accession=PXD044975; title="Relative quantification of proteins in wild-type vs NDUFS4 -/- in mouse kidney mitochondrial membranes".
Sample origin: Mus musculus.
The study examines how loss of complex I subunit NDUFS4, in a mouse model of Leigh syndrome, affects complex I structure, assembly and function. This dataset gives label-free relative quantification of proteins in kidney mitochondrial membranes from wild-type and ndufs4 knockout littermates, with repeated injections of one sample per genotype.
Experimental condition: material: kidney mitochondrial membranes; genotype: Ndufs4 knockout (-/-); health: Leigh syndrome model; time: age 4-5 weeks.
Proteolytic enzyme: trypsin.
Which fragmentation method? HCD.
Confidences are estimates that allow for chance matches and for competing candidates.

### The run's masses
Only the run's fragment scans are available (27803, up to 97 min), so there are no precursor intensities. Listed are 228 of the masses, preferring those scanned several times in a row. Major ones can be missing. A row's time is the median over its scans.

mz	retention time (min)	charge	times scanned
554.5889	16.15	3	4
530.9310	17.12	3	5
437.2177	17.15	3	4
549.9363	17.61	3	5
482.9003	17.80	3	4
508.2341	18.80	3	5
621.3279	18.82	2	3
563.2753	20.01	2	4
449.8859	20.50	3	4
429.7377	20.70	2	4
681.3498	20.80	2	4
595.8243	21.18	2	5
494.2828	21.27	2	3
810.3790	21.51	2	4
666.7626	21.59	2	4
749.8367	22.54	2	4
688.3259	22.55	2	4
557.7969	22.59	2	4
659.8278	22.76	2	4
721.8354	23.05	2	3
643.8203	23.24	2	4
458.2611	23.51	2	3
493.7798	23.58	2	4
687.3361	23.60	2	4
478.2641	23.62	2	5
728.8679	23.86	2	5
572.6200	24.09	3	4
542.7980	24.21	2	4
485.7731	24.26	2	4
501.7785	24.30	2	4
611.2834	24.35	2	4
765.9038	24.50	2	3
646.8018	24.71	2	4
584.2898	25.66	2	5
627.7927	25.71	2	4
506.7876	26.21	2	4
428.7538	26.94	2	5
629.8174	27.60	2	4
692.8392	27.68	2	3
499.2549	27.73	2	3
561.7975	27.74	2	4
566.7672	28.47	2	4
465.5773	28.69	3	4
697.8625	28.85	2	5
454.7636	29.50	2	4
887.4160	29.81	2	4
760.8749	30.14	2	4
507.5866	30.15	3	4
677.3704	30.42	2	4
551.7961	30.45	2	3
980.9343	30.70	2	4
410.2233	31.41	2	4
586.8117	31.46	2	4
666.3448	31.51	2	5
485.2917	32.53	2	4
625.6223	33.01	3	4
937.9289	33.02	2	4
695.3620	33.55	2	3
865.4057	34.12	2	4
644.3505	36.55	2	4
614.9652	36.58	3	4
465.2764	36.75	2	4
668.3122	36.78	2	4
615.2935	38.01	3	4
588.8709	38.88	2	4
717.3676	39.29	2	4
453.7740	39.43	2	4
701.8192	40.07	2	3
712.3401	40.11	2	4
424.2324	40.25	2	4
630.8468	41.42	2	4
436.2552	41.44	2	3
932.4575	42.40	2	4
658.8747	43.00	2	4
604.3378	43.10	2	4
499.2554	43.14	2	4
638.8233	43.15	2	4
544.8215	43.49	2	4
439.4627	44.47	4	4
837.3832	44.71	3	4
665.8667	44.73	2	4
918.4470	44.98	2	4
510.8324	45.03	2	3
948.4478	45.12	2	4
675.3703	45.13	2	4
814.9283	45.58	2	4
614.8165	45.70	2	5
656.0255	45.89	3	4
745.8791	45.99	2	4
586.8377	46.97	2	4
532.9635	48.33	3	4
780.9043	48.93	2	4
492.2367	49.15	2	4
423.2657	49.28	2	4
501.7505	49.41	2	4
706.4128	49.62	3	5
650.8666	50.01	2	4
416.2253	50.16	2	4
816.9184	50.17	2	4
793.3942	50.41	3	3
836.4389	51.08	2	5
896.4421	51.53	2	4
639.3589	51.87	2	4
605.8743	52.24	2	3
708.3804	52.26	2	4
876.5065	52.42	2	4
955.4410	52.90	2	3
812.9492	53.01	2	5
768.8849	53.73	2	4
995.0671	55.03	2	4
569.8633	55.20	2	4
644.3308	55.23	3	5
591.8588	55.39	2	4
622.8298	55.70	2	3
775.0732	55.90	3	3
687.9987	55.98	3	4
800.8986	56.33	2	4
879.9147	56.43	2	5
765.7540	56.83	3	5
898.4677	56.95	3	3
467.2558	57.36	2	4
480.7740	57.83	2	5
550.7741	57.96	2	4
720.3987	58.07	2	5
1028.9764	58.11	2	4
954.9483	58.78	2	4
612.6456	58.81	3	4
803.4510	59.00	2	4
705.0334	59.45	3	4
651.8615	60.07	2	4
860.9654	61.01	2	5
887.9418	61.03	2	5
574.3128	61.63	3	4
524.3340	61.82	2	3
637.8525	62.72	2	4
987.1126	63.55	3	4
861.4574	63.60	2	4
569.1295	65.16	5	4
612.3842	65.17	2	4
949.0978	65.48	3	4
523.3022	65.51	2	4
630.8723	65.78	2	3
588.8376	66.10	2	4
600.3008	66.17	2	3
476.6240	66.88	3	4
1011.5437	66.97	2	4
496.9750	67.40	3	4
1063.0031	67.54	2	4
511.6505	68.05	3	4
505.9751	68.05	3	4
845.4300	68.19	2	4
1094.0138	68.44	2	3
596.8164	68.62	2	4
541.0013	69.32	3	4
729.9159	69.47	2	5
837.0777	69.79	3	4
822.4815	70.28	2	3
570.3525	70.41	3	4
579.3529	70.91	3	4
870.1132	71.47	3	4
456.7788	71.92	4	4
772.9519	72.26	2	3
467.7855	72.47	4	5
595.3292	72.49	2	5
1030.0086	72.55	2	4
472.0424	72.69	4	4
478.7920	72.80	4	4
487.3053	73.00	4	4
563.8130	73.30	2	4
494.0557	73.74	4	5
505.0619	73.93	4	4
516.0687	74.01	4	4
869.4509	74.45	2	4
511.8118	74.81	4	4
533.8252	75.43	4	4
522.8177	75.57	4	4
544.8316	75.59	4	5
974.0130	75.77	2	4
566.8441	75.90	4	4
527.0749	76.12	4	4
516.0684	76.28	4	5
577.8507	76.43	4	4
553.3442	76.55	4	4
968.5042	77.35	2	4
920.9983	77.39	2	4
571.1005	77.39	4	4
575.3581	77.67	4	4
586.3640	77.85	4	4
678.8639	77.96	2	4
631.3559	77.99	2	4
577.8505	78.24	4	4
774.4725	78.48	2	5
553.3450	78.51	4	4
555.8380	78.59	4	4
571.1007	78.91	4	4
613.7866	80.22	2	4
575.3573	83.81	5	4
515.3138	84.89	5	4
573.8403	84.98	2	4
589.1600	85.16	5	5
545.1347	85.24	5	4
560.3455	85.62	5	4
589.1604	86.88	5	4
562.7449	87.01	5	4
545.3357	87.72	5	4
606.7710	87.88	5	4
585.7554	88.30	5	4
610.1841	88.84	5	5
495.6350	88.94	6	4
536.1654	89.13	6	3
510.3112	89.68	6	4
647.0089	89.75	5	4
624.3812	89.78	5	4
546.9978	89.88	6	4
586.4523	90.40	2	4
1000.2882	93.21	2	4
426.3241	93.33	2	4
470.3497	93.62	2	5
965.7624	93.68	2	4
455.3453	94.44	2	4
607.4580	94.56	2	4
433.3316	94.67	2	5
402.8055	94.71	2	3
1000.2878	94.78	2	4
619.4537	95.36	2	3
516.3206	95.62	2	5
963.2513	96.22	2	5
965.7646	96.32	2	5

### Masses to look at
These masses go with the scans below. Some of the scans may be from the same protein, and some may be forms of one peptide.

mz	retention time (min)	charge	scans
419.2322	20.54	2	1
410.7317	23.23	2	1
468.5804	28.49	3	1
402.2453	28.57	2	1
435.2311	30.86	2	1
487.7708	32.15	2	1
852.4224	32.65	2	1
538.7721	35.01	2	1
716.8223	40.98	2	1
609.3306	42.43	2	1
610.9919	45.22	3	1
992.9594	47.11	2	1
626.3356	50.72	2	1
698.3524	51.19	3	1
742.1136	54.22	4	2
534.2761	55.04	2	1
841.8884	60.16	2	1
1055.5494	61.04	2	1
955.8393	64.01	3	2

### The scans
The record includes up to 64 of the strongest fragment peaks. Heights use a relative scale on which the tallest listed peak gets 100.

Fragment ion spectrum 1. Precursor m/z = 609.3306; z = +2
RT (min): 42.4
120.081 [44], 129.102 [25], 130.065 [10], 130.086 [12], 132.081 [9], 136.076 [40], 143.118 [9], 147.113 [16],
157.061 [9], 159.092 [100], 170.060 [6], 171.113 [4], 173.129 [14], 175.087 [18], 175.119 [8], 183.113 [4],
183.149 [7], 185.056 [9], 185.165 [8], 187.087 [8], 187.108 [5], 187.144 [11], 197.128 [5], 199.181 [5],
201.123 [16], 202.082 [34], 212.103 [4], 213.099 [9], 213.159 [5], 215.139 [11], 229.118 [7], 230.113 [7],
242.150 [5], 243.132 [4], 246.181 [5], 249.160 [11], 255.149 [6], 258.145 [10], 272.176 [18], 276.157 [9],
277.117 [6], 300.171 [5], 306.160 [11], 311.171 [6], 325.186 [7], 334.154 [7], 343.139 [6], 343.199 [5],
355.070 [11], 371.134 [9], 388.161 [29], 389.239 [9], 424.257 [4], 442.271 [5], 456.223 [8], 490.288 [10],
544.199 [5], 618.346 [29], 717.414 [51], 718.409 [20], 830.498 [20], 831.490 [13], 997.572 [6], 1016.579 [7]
Labelled peaks:
mz,ion
129.102,y1-H2O
130.086,y1-NH3
147.113,y1
159.092,Imm-W
185.056,b2-NH3
185.165,int. IV-CO
187.144,int. TL-CO
197.128,int. TL-H2O
202.082,b2
212.103,int. GAT-H2O
213.159,int. IV
215.139,int. TL
230.113,int. GAT
243.132,int. LE
258.145,y2-H2O
272.176,int. WI-CO
276.157,y2
300.171,int. WI
343.199,int. GATL
371.134,b3-NH3
388.161,b3
389.239,y3
490.288,y4
618.346,y6
717.414,y7
830.498,y8
1016.579,y9
Peptide: SNWIVGATLEK, probability 99%
Source protein: Mitochondrial import receptor subunit TOM40 homolog (Tomm40, Q9QYA2)

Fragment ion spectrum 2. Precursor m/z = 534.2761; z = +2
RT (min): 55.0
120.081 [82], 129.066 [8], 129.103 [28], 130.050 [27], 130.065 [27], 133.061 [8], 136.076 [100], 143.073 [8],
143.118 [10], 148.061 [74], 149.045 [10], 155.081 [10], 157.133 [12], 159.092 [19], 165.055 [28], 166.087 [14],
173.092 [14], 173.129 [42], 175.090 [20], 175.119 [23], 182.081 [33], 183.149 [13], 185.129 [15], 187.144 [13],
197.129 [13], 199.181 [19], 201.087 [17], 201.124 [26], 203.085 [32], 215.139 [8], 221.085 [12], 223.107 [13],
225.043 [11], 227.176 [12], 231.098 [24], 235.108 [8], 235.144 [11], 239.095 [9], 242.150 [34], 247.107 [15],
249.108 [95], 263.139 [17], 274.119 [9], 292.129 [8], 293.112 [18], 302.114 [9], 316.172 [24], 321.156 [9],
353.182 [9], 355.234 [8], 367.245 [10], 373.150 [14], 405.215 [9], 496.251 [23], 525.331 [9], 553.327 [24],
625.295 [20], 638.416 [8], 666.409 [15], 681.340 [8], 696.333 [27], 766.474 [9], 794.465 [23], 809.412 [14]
Labelled peaks:
mz,ion
130.050,y1-H2O
136.076,Imm-Y
148.061,y1
175.090,a2
203.085,b2
231.098,y2-H2O
249.108,y2
316.172,b3
355.234,int. ILQ
405.215,int. LQY
Peptide: MAILQYVTE, probability 95%
Source protein: Very long-chain specific acyl-CoA dehydrogenase, mitochondrial (Acadvl, P50544)

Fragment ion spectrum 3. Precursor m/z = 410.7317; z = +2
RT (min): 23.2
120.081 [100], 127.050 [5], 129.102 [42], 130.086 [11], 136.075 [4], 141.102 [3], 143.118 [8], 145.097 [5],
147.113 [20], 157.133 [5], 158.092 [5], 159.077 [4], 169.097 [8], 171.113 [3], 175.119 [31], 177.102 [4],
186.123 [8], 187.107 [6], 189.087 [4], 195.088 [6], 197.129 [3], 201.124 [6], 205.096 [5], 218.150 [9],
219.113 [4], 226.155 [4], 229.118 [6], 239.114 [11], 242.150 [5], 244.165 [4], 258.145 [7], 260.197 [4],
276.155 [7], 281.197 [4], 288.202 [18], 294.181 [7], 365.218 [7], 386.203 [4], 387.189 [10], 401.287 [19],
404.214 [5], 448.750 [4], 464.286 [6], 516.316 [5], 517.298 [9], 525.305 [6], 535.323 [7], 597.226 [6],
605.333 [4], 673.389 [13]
Labelled peaks:
mz,ion
120.081,Imm-F
129.102,y1-H2O
130.086,y1-NH3
147.113,y1
177.102,a2
205.096,b2
258.145,y2-H2O
276.155,y2
386.203,y3-H2O
387.189,y3-NH3
404.214,y3
517.298,y4
673.389,y6
Peptide: FGVIQEK, probability 99%
Source protein: Very long-chain specific acyl-CoA dehydrogenase, mitochondrial (Acadvl, P50544)

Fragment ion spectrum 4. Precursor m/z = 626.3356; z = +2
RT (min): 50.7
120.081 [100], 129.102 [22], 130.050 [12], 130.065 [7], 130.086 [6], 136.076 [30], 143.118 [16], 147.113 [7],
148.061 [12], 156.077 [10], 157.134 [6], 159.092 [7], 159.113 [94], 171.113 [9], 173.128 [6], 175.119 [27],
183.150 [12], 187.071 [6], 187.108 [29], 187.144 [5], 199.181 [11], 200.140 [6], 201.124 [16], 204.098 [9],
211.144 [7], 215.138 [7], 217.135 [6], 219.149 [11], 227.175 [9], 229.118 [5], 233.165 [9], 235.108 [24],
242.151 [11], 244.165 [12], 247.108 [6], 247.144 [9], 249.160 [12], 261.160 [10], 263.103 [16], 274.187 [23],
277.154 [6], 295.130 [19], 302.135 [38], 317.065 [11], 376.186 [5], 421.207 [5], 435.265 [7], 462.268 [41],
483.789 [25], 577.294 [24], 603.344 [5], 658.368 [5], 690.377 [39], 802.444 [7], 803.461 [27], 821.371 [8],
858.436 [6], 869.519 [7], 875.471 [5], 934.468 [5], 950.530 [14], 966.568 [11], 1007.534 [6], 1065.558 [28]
Labelled peaks:
mz,ion
120.081,Imm-F
159.113,a2
173.128,int. SL-CO
175.119,y1
187.108,b2
199.181,int. LL-CO
201.124,int. SL
227.175,int. LL
229.118,int. LD
233.165,int. FL-CO
235.108,int. DF-CO
261.160,int. FL
263.103,int. DF
302.135,b3
376.186,int. DFL
462.268,y4
577.294,y5
690.377,y6
803.461,y7
950.530,y8
1065.558,y9
Peptide: SVDFLLDSSLR, probability 99%
Source protein: Mitochondrial fission process protein 1 (Mtfp1, Q9CRB8)

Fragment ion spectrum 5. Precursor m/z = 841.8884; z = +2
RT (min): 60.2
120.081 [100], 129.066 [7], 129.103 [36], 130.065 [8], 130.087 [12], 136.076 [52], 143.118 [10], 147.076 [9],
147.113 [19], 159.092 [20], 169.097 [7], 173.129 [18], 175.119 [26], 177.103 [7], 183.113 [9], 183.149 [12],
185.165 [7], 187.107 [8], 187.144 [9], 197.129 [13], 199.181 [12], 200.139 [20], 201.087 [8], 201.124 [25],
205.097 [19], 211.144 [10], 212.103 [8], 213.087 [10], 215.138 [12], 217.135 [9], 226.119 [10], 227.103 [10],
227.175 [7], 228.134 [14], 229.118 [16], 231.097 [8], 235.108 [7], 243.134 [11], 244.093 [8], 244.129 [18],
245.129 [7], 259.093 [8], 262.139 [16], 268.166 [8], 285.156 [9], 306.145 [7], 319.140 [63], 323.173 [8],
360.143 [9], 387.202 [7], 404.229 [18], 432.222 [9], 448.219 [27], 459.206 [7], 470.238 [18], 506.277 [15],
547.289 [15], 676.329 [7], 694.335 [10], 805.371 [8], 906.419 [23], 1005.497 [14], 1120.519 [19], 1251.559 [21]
Labelled peaks:
mz,ion
120.081,Imm-F
129.103,y1-H2O
130.087,y1-NH3
147.113,y1
159.092,Imm-W
173.129,int. VT-CO
177.103,a2
183.113,int. VT-H2O
200.139,int. NL-CO
201.124,int. VT
205.097,b2
213.087,int. TE-H2O
228.134,int. NL
229.118,int. EV
231.097,int. TE
244.129,y2-H2O
259.093,int. EE
262.139,y2
285.156,int. GNL
319.140,b3
360.143,int. TEE
404.229,a4
432.222,b4
448.219,y3
459.206,int. VTEE
547.289,y4
676.329,y5
805.371,y6
906.419,y7
1005.497,y8
1120.519,y9
1251.559,y10
Peptide: FGNLMDVTEEVWDK, probability 99%
Source protein: Dehydrogenase/reductase SDR family member 4 (Dhrs4, Q99LB2)

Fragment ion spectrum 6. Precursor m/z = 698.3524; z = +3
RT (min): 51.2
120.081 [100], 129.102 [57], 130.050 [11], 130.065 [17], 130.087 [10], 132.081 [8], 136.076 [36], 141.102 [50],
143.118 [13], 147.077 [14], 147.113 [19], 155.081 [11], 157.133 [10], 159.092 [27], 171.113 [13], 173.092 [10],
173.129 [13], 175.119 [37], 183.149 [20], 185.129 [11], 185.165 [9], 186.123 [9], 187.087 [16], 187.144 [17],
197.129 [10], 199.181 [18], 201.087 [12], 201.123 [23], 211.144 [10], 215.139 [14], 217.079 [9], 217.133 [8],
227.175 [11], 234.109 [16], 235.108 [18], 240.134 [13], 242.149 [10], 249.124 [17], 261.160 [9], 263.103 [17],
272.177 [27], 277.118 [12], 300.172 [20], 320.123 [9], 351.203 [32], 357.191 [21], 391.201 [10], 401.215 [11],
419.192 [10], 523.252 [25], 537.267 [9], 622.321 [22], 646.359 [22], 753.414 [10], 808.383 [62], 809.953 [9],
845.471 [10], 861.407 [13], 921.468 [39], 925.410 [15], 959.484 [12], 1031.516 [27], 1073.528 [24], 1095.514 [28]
Labelled peaks:
mz,ion
120.081,Imm-F
129.102,y1-H2O
130.087,y1-NH3
147.113,y1
235.108,a2
263.103,b2
320.123,b3
351.203,y3
391.201,a4
419.192,b4
523.252,y5
537.267,b10²⁺
622.321,y6
646.359,b6
808.383,y8
921.468,y9
959.484,b9
1073.528,b10
Peptide: FDGVKVPSENVLGEVGDGFK, probability 90%
Source protein: Very long-chain specific acyl-CoA dehydrogenase, mitochondrial (Acadvl, P50544)

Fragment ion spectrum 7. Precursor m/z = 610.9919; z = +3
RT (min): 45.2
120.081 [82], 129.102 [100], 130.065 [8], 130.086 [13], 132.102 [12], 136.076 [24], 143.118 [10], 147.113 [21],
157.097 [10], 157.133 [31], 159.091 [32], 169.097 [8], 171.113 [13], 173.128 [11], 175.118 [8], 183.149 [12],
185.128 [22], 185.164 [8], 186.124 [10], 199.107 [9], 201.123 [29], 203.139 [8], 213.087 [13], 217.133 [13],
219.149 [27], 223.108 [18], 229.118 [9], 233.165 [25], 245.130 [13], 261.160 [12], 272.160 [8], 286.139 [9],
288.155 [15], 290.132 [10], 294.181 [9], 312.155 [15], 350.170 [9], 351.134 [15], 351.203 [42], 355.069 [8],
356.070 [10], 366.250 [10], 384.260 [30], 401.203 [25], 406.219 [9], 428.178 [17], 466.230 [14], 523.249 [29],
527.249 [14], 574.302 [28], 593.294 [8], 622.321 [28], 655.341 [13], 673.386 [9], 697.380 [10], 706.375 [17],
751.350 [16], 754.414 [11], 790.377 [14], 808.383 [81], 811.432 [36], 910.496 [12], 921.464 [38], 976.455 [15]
Against scan 6, the neutral mass is about 262.08 Da lighter. Recurring here: that scan's y1, y3, y5, y6, y8 and y9. Moved by the same mass, divided by the ion's charge: scan 6's b10 to 811.432 (b8 here), b10²⁺ to 406.219 (b8²⁺ here).
Labelled peaks:
mz,ion
120.081,Imm-F
129.102,a2
130.086,y1-NH3
143.118,int. LG-CO
147.113,y1
157.097,b2
171.113,int. LG
201.123,int. EV-CO
229.118,int. EV
286.139,int. GEV
294.181,y2
351.203,y3
366.250,b4-H2O
384.260,b4
406.219,b8²⁺
428.178,int. PSEN
466.230,y4
523.249,y5
527.249,int. PSENV
622.321,y6
697.380,b7
751.350,y7
790.377,y8-H2O
808.383,y8
811.432,b8
910.496,b9
921.464,y9
Peptide: GVKVPSENVLGEVGDGFK, probability 99%
Source protein: Very long-chain specific acyl-CoA dehydrogenase, mitochondrial (Acadvl, P50544)

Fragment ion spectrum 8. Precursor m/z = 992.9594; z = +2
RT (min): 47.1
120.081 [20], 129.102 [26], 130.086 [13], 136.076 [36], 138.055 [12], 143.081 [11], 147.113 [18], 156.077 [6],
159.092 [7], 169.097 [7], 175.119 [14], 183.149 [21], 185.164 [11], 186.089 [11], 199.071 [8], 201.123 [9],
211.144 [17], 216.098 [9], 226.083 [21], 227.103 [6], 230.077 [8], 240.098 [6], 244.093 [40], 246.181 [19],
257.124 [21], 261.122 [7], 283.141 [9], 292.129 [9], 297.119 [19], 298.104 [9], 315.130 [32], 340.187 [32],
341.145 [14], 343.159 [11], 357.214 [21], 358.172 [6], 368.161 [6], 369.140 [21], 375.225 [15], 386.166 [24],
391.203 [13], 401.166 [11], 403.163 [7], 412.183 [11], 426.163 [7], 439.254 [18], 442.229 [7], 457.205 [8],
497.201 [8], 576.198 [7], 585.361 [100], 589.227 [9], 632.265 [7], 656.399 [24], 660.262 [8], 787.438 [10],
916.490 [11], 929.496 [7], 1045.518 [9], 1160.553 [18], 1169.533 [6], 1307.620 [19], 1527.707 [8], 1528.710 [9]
Labelled peaks: none
Peptide: none found

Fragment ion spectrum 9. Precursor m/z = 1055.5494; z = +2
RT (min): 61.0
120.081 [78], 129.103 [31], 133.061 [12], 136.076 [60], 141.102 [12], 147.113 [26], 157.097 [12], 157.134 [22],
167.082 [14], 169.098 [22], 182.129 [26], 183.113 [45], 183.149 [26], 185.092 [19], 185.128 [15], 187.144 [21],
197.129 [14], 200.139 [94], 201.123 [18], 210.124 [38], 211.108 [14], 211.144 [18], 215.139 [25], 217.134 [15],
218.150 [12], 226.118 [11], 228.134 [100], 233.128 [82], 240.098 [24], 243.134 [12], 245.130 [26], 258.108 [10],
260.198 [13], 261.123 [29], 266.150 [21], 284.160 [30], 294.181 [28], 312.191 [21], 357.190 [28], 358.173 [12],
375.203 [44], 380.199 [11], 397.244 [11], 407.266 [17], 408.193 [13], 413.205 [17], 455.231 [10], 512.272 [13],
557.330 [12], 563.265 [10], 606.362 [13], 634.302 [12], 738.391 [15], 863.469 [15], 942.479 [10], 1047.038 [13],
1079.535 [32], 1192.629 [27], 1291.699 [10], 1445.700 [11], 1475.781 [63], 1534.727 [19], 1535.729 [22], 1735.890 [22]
Labelled peaks:
mz,ion
120.081,Imm-F
129.103,y1-H2O
136.076,Imm-Y
147.113,y1
157.097,int. PS-CO
167.082,int. PS-H2O
183.113,int. LS-H2O
185.092,int. PS
200.139,a2
201.123,int. LS
210.124,b2-H2O
211.108,b2-NH3
217.134,int. FP-CO
228.134,b2
233.128,int. PY-CO
240.098,int. EQ-H2O
245.130,int. FP
258.108,int. EQ
260.198,y2
261.123,int. PY
266.150,int. PSV-H2O
284.160,int. PSV
357.190,b3-H2O
358.173,b3-NH3
375.203,b3
397.244,int. PSVL
407.266,y3
408.193,int. FPY
455.231,b4-NH3
606.362,y5
738.391,y13²⁺
863.469,y7
1047.038,parent-NH3²⁺
1079.535,y9
1192.629,y10
1291.699,y11
1475.781,y13
1735.890,y15
Peptide: QVFPYPSVLSEEQAQFLK, probability 99%
Source protein: Very long-chain specific acyl-CoA dehydrogenase, mitochondrial (Acadvl, P50544)

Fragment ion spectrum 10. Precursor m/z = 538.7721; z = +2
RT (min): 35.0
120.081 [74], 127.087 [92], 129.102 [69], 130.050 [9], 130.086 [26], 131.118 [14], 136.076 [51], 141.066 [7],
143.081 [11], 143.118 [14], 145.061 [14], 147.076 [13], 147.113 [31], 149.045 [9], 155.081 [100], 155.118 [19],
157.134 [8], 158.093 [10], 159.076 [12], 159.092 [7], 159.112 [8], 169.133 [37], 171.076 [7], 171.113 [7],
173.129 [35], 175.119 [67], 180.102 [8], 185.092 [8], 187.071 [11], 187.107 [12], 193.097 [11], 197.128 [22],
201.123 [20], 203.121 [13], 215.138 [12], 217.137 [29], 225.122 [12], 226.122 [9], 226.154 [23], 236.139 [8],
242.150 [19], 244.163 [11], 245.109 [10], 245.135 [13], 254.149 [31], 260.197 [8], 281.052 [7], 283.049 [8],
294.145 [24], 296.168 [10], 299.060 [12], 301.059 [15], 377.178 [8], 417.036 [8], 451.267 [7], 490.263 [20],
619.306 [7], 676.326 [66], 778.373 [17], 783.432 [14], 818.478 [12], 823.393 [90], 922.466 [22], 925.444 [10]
Labelled peaks:
mz,ion
120.081,Imm-F
127.087,a2
155.081,b2
158.093,y1-NH3
159.076,int. GE-CO
169.133,int. PV-CO
173.129,int. LS-CO
175.119,y1
187.071,int. GE
197.128,int. PV
201.123,int. LS
226.154,a3
236.139,b3-H2O
254.149,b3
377.178,y3
490.263,y4
619.306,y5
676.326,y6
823.393,y7
922.466,y8
Peptide: GPVFGELSDR, probability 99%
Source protein: Organic anion transporter 3 (Slc22a8, O88909)

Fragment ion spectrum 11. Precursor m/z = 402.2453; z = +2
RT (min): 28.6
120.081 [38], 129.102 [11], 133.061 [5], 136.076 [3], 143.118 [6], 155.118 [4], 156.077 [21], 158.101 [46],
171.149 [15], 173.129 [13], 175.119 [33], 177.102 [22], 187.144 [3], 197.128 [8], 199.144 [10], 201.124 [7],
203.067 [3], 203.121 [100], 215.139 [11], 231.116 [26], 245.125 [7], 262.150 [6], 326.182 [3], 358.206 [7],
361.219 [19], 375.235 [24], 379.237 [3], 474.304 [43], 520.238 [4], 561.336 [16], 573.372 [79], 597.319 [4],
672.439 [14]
Labelled peaks:
mz,ion
171.149,int. VV-CO
173.129,int. LS-CO
175.119,y1
199.144,int. VV
201.124,int. LS
203.121,a2
231.116,b2
245.125,y2-NH3
262.150,y2
358.206,y3-NH3
375.235,y3
474.304,y4
573.372,y5
672.439,y6
Peptide: MVVVLSR, probability 99%
Source protein: Very long-chain specific acyl-CoA dehydrogenase, mitochondrial (Acadvl, P50544)

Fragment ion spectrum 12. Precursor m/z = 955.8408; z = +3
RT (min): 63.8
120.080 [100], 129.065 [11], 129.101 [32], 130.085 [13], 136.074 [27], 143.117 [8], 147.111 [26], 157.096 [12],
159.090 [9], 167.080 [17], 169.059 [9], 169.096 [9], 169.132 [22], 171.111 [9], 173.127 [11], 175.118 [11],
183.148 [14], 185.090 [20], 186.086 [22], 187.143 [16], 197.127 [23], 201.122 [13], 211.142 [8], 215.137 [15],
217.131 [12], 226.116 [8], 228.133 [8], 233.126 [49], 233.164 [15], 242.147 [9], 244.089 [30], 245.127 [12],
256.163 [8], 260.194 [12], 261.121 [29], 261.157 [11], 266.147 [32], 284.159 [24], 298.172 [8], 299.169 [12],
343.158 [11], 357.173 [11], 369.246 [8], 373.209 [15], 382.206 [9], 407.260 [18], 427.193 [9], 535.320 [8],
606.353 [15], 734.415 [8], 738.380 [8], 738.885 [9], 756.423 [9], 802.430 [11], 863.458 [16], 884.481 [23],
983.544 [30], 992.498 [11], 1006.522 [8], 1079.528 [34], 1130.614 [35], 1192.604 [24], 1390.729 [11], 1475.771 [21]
Compared with scan 9, the neutral mass is about 755.42 Da heavier. The peaks in common include scan 9's y2, y3, y5, y7, y9, y10, y13 and y13²⁺. Shifted by that mass: scan 9's b2 to 983.544 (b9 here), b3 to 1130.614 (b10 here).
Labelled peaks:
mz,ion
120.080,Imm-F
129.101,y1-H2O
130.085,y1-NH3
136.074,Imm-Y
147.111,y1
157.096,int. PS-CO
167.080,int. PS-H2O
169.096,b2-NH3
173.127,int. LS-CO
185.090,int. PS
186.086,int. GQ
187.143,int. LT-CO
197.127,int. LT-H2O
201.122,int. LS
215.137,int. LT
217.131,int. FP-CO
228.133,int. QV
233.126,int. PY-CO
233.164,int. FL-CO
242.147,int. QL
244.089,int. DQ
245.127,int. FP
260.194,y2
261.121,int. PY
261.157,int. FL
266.147,int. PSV-H2O
284.159,int. PSV
299.169,int. GQL
343.158,int. DQV
357.173,int. IDQ
407.260,y3
535.320,y4
606.353,y5
734.415,y6
738.380,y13²⁺
738.885,y13²⁺ 13C
756.423,b7
863.458,y7
884.481,b8
983.544,b9
992.498,y8
1079.528,y9
1130.614,b10
1192.604,y10
1390.729,b12
1475.771,y13
Peptide: KGQLTIDQVFPYPSVLSEEQAQFLK, probability 99%
Source protein: Very long-chain specific acyl-CoA dehydrogenase, mitochondrial (Acadvl, P50544)

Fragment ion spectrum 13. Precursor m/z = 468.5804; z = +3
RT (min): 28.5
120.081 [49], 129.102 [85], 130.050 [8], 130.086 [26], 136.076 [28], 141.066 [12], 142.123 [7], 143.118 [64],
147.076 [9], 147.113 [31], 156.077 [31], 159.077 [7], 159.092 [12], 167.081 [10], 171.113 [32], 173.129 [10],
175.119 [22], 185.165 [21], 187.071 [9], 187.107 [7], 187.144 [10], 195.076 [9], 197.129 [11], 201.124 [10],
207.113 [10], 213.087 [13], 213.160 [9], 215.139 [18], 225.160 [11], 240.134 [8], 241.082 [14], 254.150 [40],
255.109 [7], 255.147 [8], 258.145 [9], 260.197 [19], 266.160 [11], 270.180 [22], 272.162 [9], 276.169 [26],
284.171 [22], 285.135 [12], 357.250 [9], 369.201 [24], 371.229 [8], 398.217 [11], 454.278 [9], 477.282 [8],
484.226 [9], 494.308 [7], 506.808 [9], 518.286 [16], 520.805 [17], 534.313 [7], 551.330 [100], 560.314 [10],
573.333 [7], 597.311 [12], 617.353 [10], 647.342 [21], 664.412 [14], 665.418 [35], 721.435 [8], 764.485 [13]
Labelled peaks:
mz,ion
129.102,y1-H2O
130.086,y1-NH3
147.113,y1
241.082,b2-H2O
260.197,y2
371.229,y3-H2O
518.286,y4
573.333,y10²⁺
617.353,y5
Peptide: EEGEKLTVEELK, probability 90%
Source protein: Organic anion transporter 3 (Slc22a8, O88909)
Probably mixed in: GLVLGPIHK [z=2] - b2 171.113, b3 270.180, y2 284.171, y4 494.308, y5 551.330, y6 664.412

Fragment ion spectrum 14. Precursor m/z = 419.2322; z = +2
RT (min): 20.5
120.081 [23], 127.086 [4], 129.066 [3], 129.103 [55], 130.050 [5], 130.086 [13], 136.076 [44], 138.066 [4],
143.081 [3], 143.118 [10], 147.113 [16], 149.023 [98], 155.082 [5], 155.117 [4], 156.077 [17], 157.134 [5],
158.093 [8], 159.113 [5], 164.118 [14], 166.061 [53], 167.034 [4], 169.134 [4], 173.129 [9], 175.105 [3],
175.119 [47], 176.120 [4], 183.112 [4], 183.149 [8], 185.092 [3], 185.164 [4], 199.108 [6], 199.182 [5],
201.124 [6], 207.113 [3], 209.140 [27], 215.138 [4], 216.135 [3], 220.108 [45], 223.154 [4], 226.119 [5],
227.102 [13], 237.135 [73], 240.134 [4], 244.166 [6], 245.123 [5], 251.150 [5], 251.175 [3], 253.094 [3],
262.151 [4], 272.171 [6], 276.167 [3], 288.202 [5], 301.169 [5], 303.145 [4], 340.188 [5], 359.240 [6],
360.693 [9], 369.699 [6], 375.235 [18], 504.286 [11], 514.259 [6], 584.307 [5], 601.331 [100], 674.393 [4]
Labelled peaks:
mz,ion
158.093,y1-NH3
175.119,y1
209.140,a2
237.135,b2
245.123,y2-NH3
262.151,y2
301.169,y5²⁺
340.188,int. PEL
360.693,y6-H2O²⁺
369.699,y6²⁺
375.235,y3
584.307,y5-NH3
601.331,y5
Peptide: VHPELSR, probability 99%
Source protein: Very long-chain specific acyl-CoA dehydrogenase, mitochondrial (Acadvl, P50544)

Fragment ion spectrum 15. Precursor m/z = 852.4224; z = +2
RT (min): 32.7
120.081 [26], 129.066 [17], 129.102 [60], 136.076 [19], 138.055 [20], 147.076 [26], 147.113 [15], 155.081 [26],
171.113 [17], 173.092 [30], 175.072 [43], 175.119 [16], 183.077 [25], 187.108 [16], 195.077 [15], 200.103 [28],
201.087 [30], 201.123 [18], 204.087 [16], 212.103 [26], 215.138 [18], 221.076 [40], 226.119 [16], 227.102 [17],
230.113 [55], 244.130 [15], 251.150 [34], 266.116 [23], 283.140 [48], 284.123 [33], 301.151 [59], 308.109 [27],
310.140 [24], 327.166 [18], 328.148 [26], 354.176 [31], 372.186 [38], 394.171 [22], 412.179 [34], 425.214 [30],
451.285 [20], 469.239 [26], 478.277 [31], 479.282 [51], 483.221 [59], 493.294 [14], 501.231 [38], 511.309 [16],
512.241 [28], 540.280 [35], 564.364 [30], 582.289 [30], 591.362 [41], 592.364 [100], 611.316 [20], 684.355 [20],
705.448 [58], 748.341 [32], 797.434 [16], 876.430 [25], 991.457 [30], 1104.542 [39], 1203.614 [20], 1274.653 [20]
Labelled peaks:
mz,ion
173.092,a2
183.077,b2-H2O
201.087,b2
221.076,y2
283.140,int. ATQ-H2O
284.123,b3-H2O
301.151,int. ATQ
308.109,y3
310.140,int. PET-H2O
328.148,int. PET
372.186,int. ATQA
412.179,b4-H2O
483.221,b5-H2O
501.231,b5
582.289,b6-H2O
748.341,y7
876.430,y8
991.457,y9
1104.542,y10
1203.614,y11
1274.653,y12
Peptide: EATQAVLDKPETLSSD, probability 99%
Source protein: Very long-chain specific acyl-CoA dehydrogenase, mitochondrial (Acadvl, P50544)

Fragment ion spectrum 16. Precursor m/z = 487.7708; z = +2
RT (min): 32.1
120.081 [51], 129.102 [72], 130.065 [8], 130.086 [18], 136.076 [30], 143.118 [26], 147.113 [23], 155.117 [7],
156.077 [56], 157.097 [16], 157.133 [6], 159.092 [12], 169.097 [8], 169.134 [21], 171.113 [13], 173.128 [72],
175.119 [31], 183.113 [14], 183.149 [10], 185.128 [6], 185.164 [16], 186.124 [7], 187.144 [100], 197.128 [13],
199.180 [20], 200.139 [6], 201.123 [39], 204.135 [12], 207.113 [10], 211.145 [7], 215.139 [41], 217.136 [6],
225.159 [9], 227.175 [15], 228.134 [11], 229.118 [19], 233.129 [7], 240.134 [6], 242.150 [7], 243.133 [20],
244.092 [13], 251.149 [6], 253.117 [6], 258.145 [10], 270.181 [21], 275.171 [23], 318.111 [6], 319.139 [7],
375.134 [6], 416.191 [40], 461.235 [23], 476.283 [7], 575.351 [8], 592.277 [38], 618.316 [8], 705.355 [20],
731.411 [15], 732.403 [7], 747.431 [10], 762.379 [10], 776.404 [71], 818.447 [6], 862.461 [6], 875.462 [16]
Labelled peaks:
mz,ion
129.102,a2
130.086,y1-NH3
147.113,y1
157.097,b2
186.124,y2-H2O
204.135,y2
258.145,y3-NH3
270.181,b3
275.171,y3
318.111,int. MGE
461.235,y5
592.277,y6
705.355,y7
818.447,y8
875.462,y9
Peptide: VGLLMGEAGK, probability 99%
Source protein: Very long-chain specific acyl-CoA dehydrogenase, mitochondrial (Acadvl, P50544)

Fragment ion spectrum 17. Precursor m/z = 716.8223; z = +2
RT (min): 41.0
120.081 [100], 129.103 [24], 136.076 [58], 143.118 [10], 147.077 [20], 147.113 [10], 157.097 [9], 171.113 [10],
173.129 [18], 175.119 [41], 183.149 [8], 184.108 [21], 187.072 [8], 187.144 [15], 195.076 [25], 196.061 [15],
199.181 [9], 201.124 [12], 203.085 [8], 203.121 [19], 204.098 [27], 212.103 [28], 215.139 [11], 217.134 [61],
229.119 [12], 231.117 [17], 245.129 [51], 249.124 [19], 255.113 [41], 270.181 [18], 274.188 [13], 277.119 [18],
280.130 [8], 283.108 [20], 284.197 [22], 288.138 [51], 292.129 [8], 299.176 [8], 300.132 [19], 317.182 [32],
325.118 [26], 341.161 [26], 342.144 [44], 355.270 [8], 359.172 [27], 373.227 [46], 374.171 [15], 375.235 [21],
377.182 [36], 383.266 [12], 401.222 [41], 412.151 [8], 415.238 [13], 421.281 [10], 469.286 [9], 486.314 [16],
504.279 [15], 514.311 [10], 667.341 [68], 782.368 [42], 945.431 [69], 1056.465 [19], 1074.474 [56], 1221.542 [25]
Labelled peaks:
mz,ion
120.081,Imm-F
136.076,Imm-Y
173.129,int. TV-CO
175.119,y1
184.108,a2
195.076,b2-NH3
201.124,int. TV
212.103,b2
217.134,int. PF-CO
245.129,int. PF
249.124,int. FE-CO
274.188,y2
277.119,int. FE
341.161,b3-H2O
342.144,b3-NH3
359.172,b3
374.171,int. PFE
375.235,y3
504.279,y4
667.341,y5
782.368,y6
945.431,y7
1056.465,y8-H2O
1074.474,y8
1221.542,y9
Peptide: NPFEYDYETVR, probability 99%
Source protein: Sodium/potassium-transporting ATPase subunit gamma (Fxyd2, Q04646)

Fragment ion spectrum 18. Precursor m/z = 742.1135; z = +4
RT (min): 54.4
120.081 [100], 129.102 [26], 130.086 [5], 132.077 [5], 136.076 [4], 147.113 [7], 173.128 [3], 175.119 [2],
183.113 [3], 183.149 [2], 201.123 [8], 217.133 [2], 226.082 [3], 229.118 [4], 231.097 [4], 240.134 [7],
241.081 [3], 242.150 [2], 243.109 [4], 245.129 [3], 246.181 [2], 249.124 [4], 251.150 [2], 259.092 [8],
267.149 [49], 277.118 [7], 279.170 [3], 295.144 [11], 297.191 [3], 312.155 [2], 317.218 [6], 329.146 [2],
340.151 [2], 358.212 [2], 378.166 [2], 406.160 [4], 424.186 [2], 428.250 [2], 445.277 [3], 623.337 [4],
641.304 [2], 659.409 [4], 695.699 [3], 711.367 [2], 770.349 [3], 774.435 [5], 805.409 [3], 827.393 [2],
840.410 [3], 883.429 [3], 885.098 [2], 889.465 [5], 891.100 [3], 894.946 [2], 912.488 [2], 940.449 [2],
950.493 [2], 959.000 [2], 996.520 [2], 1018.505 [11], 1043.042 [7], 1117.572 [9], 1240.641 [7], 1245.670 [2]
Labelled peaks:
mz,ion
120.081,Imm-F
129.102,y1-H2O
130.086,y1-NH3
147.113,y1
201.123,int. EV-CO
229.118,int. EV
231.097,int. EE-CO
241.081,int. EE-H2O
242.150,int. LQ
249.124,int. FE-CO
259.092,int. EE
267.149,a2
277.118,int. FE
295.144,b2
297.191,int. PAK
317.218,y3
329.146,int. VND
406.160,int. FEE
424.186,b3
428.250,y4-NH3
445.277,y4
623.337,y11²⁺
659.409,y6
695.699,y19³⁺
774.435,y7
889.465,y8
891.100,y24³⁺
894.946,y16²⁺
940.449,b25³⁺
959.000,y17²⁺
1018.505,y9
1043.042,y19²⁺
1117.572,y10
1245.670,y11
Peptide: FFEEVNDPAKN(+0.98)DALEKVEDDTLQGLK, probability 90%
Source protein: Very long-chain specific acyl-CoA dehydrogenase, mitochondrial (Acadvl, P50544)

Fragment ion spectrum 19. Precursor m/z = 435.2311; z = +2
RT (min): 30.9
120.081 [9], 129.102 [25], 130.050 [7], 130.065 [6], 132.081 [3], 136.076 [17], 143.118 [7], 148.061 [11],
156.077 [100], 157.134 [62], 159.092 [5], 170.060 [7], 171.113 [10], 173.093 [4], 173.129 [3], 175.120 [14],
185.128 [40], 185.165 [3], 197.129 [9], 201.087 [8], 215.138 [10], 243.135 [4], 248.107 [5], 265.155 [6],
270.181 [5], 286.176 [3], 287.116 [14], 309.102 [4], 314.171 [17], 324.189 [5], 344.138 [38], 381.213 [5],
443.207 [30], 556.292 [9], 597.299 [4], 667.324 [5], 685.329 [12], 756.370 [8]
Labelled peaks:
mz,ion
156.077,y1
157.134,a2
173.093,int. AE-CO
185.128,b2
201.087,int. AE
215.138,int. EI-CO
243.135,int. EI
270.181,int. IVG
286.176,a3
287.116,y2
314.171,b3
344.138,y3
443.207,y4
556.292,y5
667.324,y6-H2O
685.329,y6
756.370,y7
Peptide: LAEIVGMH, probability 99%
Source protein: Very long-chain specific acyl-CoA dehydrogenase, mitochondrial (Acadvl, P50544)

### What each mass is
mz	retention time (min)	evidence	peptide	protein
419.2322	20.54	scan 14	VHPELSR	Acadvl
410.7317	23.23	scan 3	FGVIQEK	Acadvl
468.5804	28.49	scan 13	EEGEKLTVEELK	Slc22a8
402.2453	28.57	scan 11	MVVVLSR	Acadvl
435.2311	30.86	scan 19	LAEIVGMH	Acadvl
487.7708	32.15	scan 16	VGLLMGEAGK	Acadvl
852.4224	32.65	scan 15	EATQAVLDKPETLSSD	Acadvl
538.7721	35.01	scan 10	GPVFGELSDR	Slc22a8
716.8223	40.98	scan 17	NPFEYDYETVR	Fxyd2
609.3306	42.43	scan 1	SNWIVGATLEK	Tomm40
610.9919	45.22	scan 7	GVKVPSENVLGEVGDGFK	Acadvl
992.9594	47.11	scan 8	unlabelled	-
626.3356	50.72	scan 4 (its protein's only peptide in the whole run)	SVDFLLDSSLR	Mtfp1 (rests on one peptide)
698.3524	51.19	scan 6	FDGVKVPSENVLGEVGDGFK	Acadvl
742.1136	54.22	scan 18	FFEEVNDPAKN(+0.98)DALEKVEDDTLQGLK	Acadvl
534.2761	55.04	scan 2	MAILQYVTE	Acadvl
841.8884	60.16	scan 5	FGNLMDVTEEVWDK	Dhrs4
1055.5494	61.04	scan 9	QVFPYPSVLSEEQAQFLK	Acadvl
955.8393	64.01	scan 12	KGQLTIDQVFPYPSVLSEEQAQFLK	Acadvl

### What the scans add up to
- Scans 2, 3, 6, 7, 9, 11, 12, 14, 15, 16, 18 and 19: 12 peptides of Very long-chain specific acyl-CoA dehydrogenase, mitochondrial (Acadvl, P50544). These scans cover residues 44-59, 80-104, 113-138, 164-171, 313-332, 377-383, 387-395, 499-508, 526-532 and 579-585 of its 656 residues.
- Scans 10 and 13: 2 peptides of Organic anion transporter 3 (Slc22a8, O88909). These scans cover residues 137-146 and 287-298 of its 537 residues.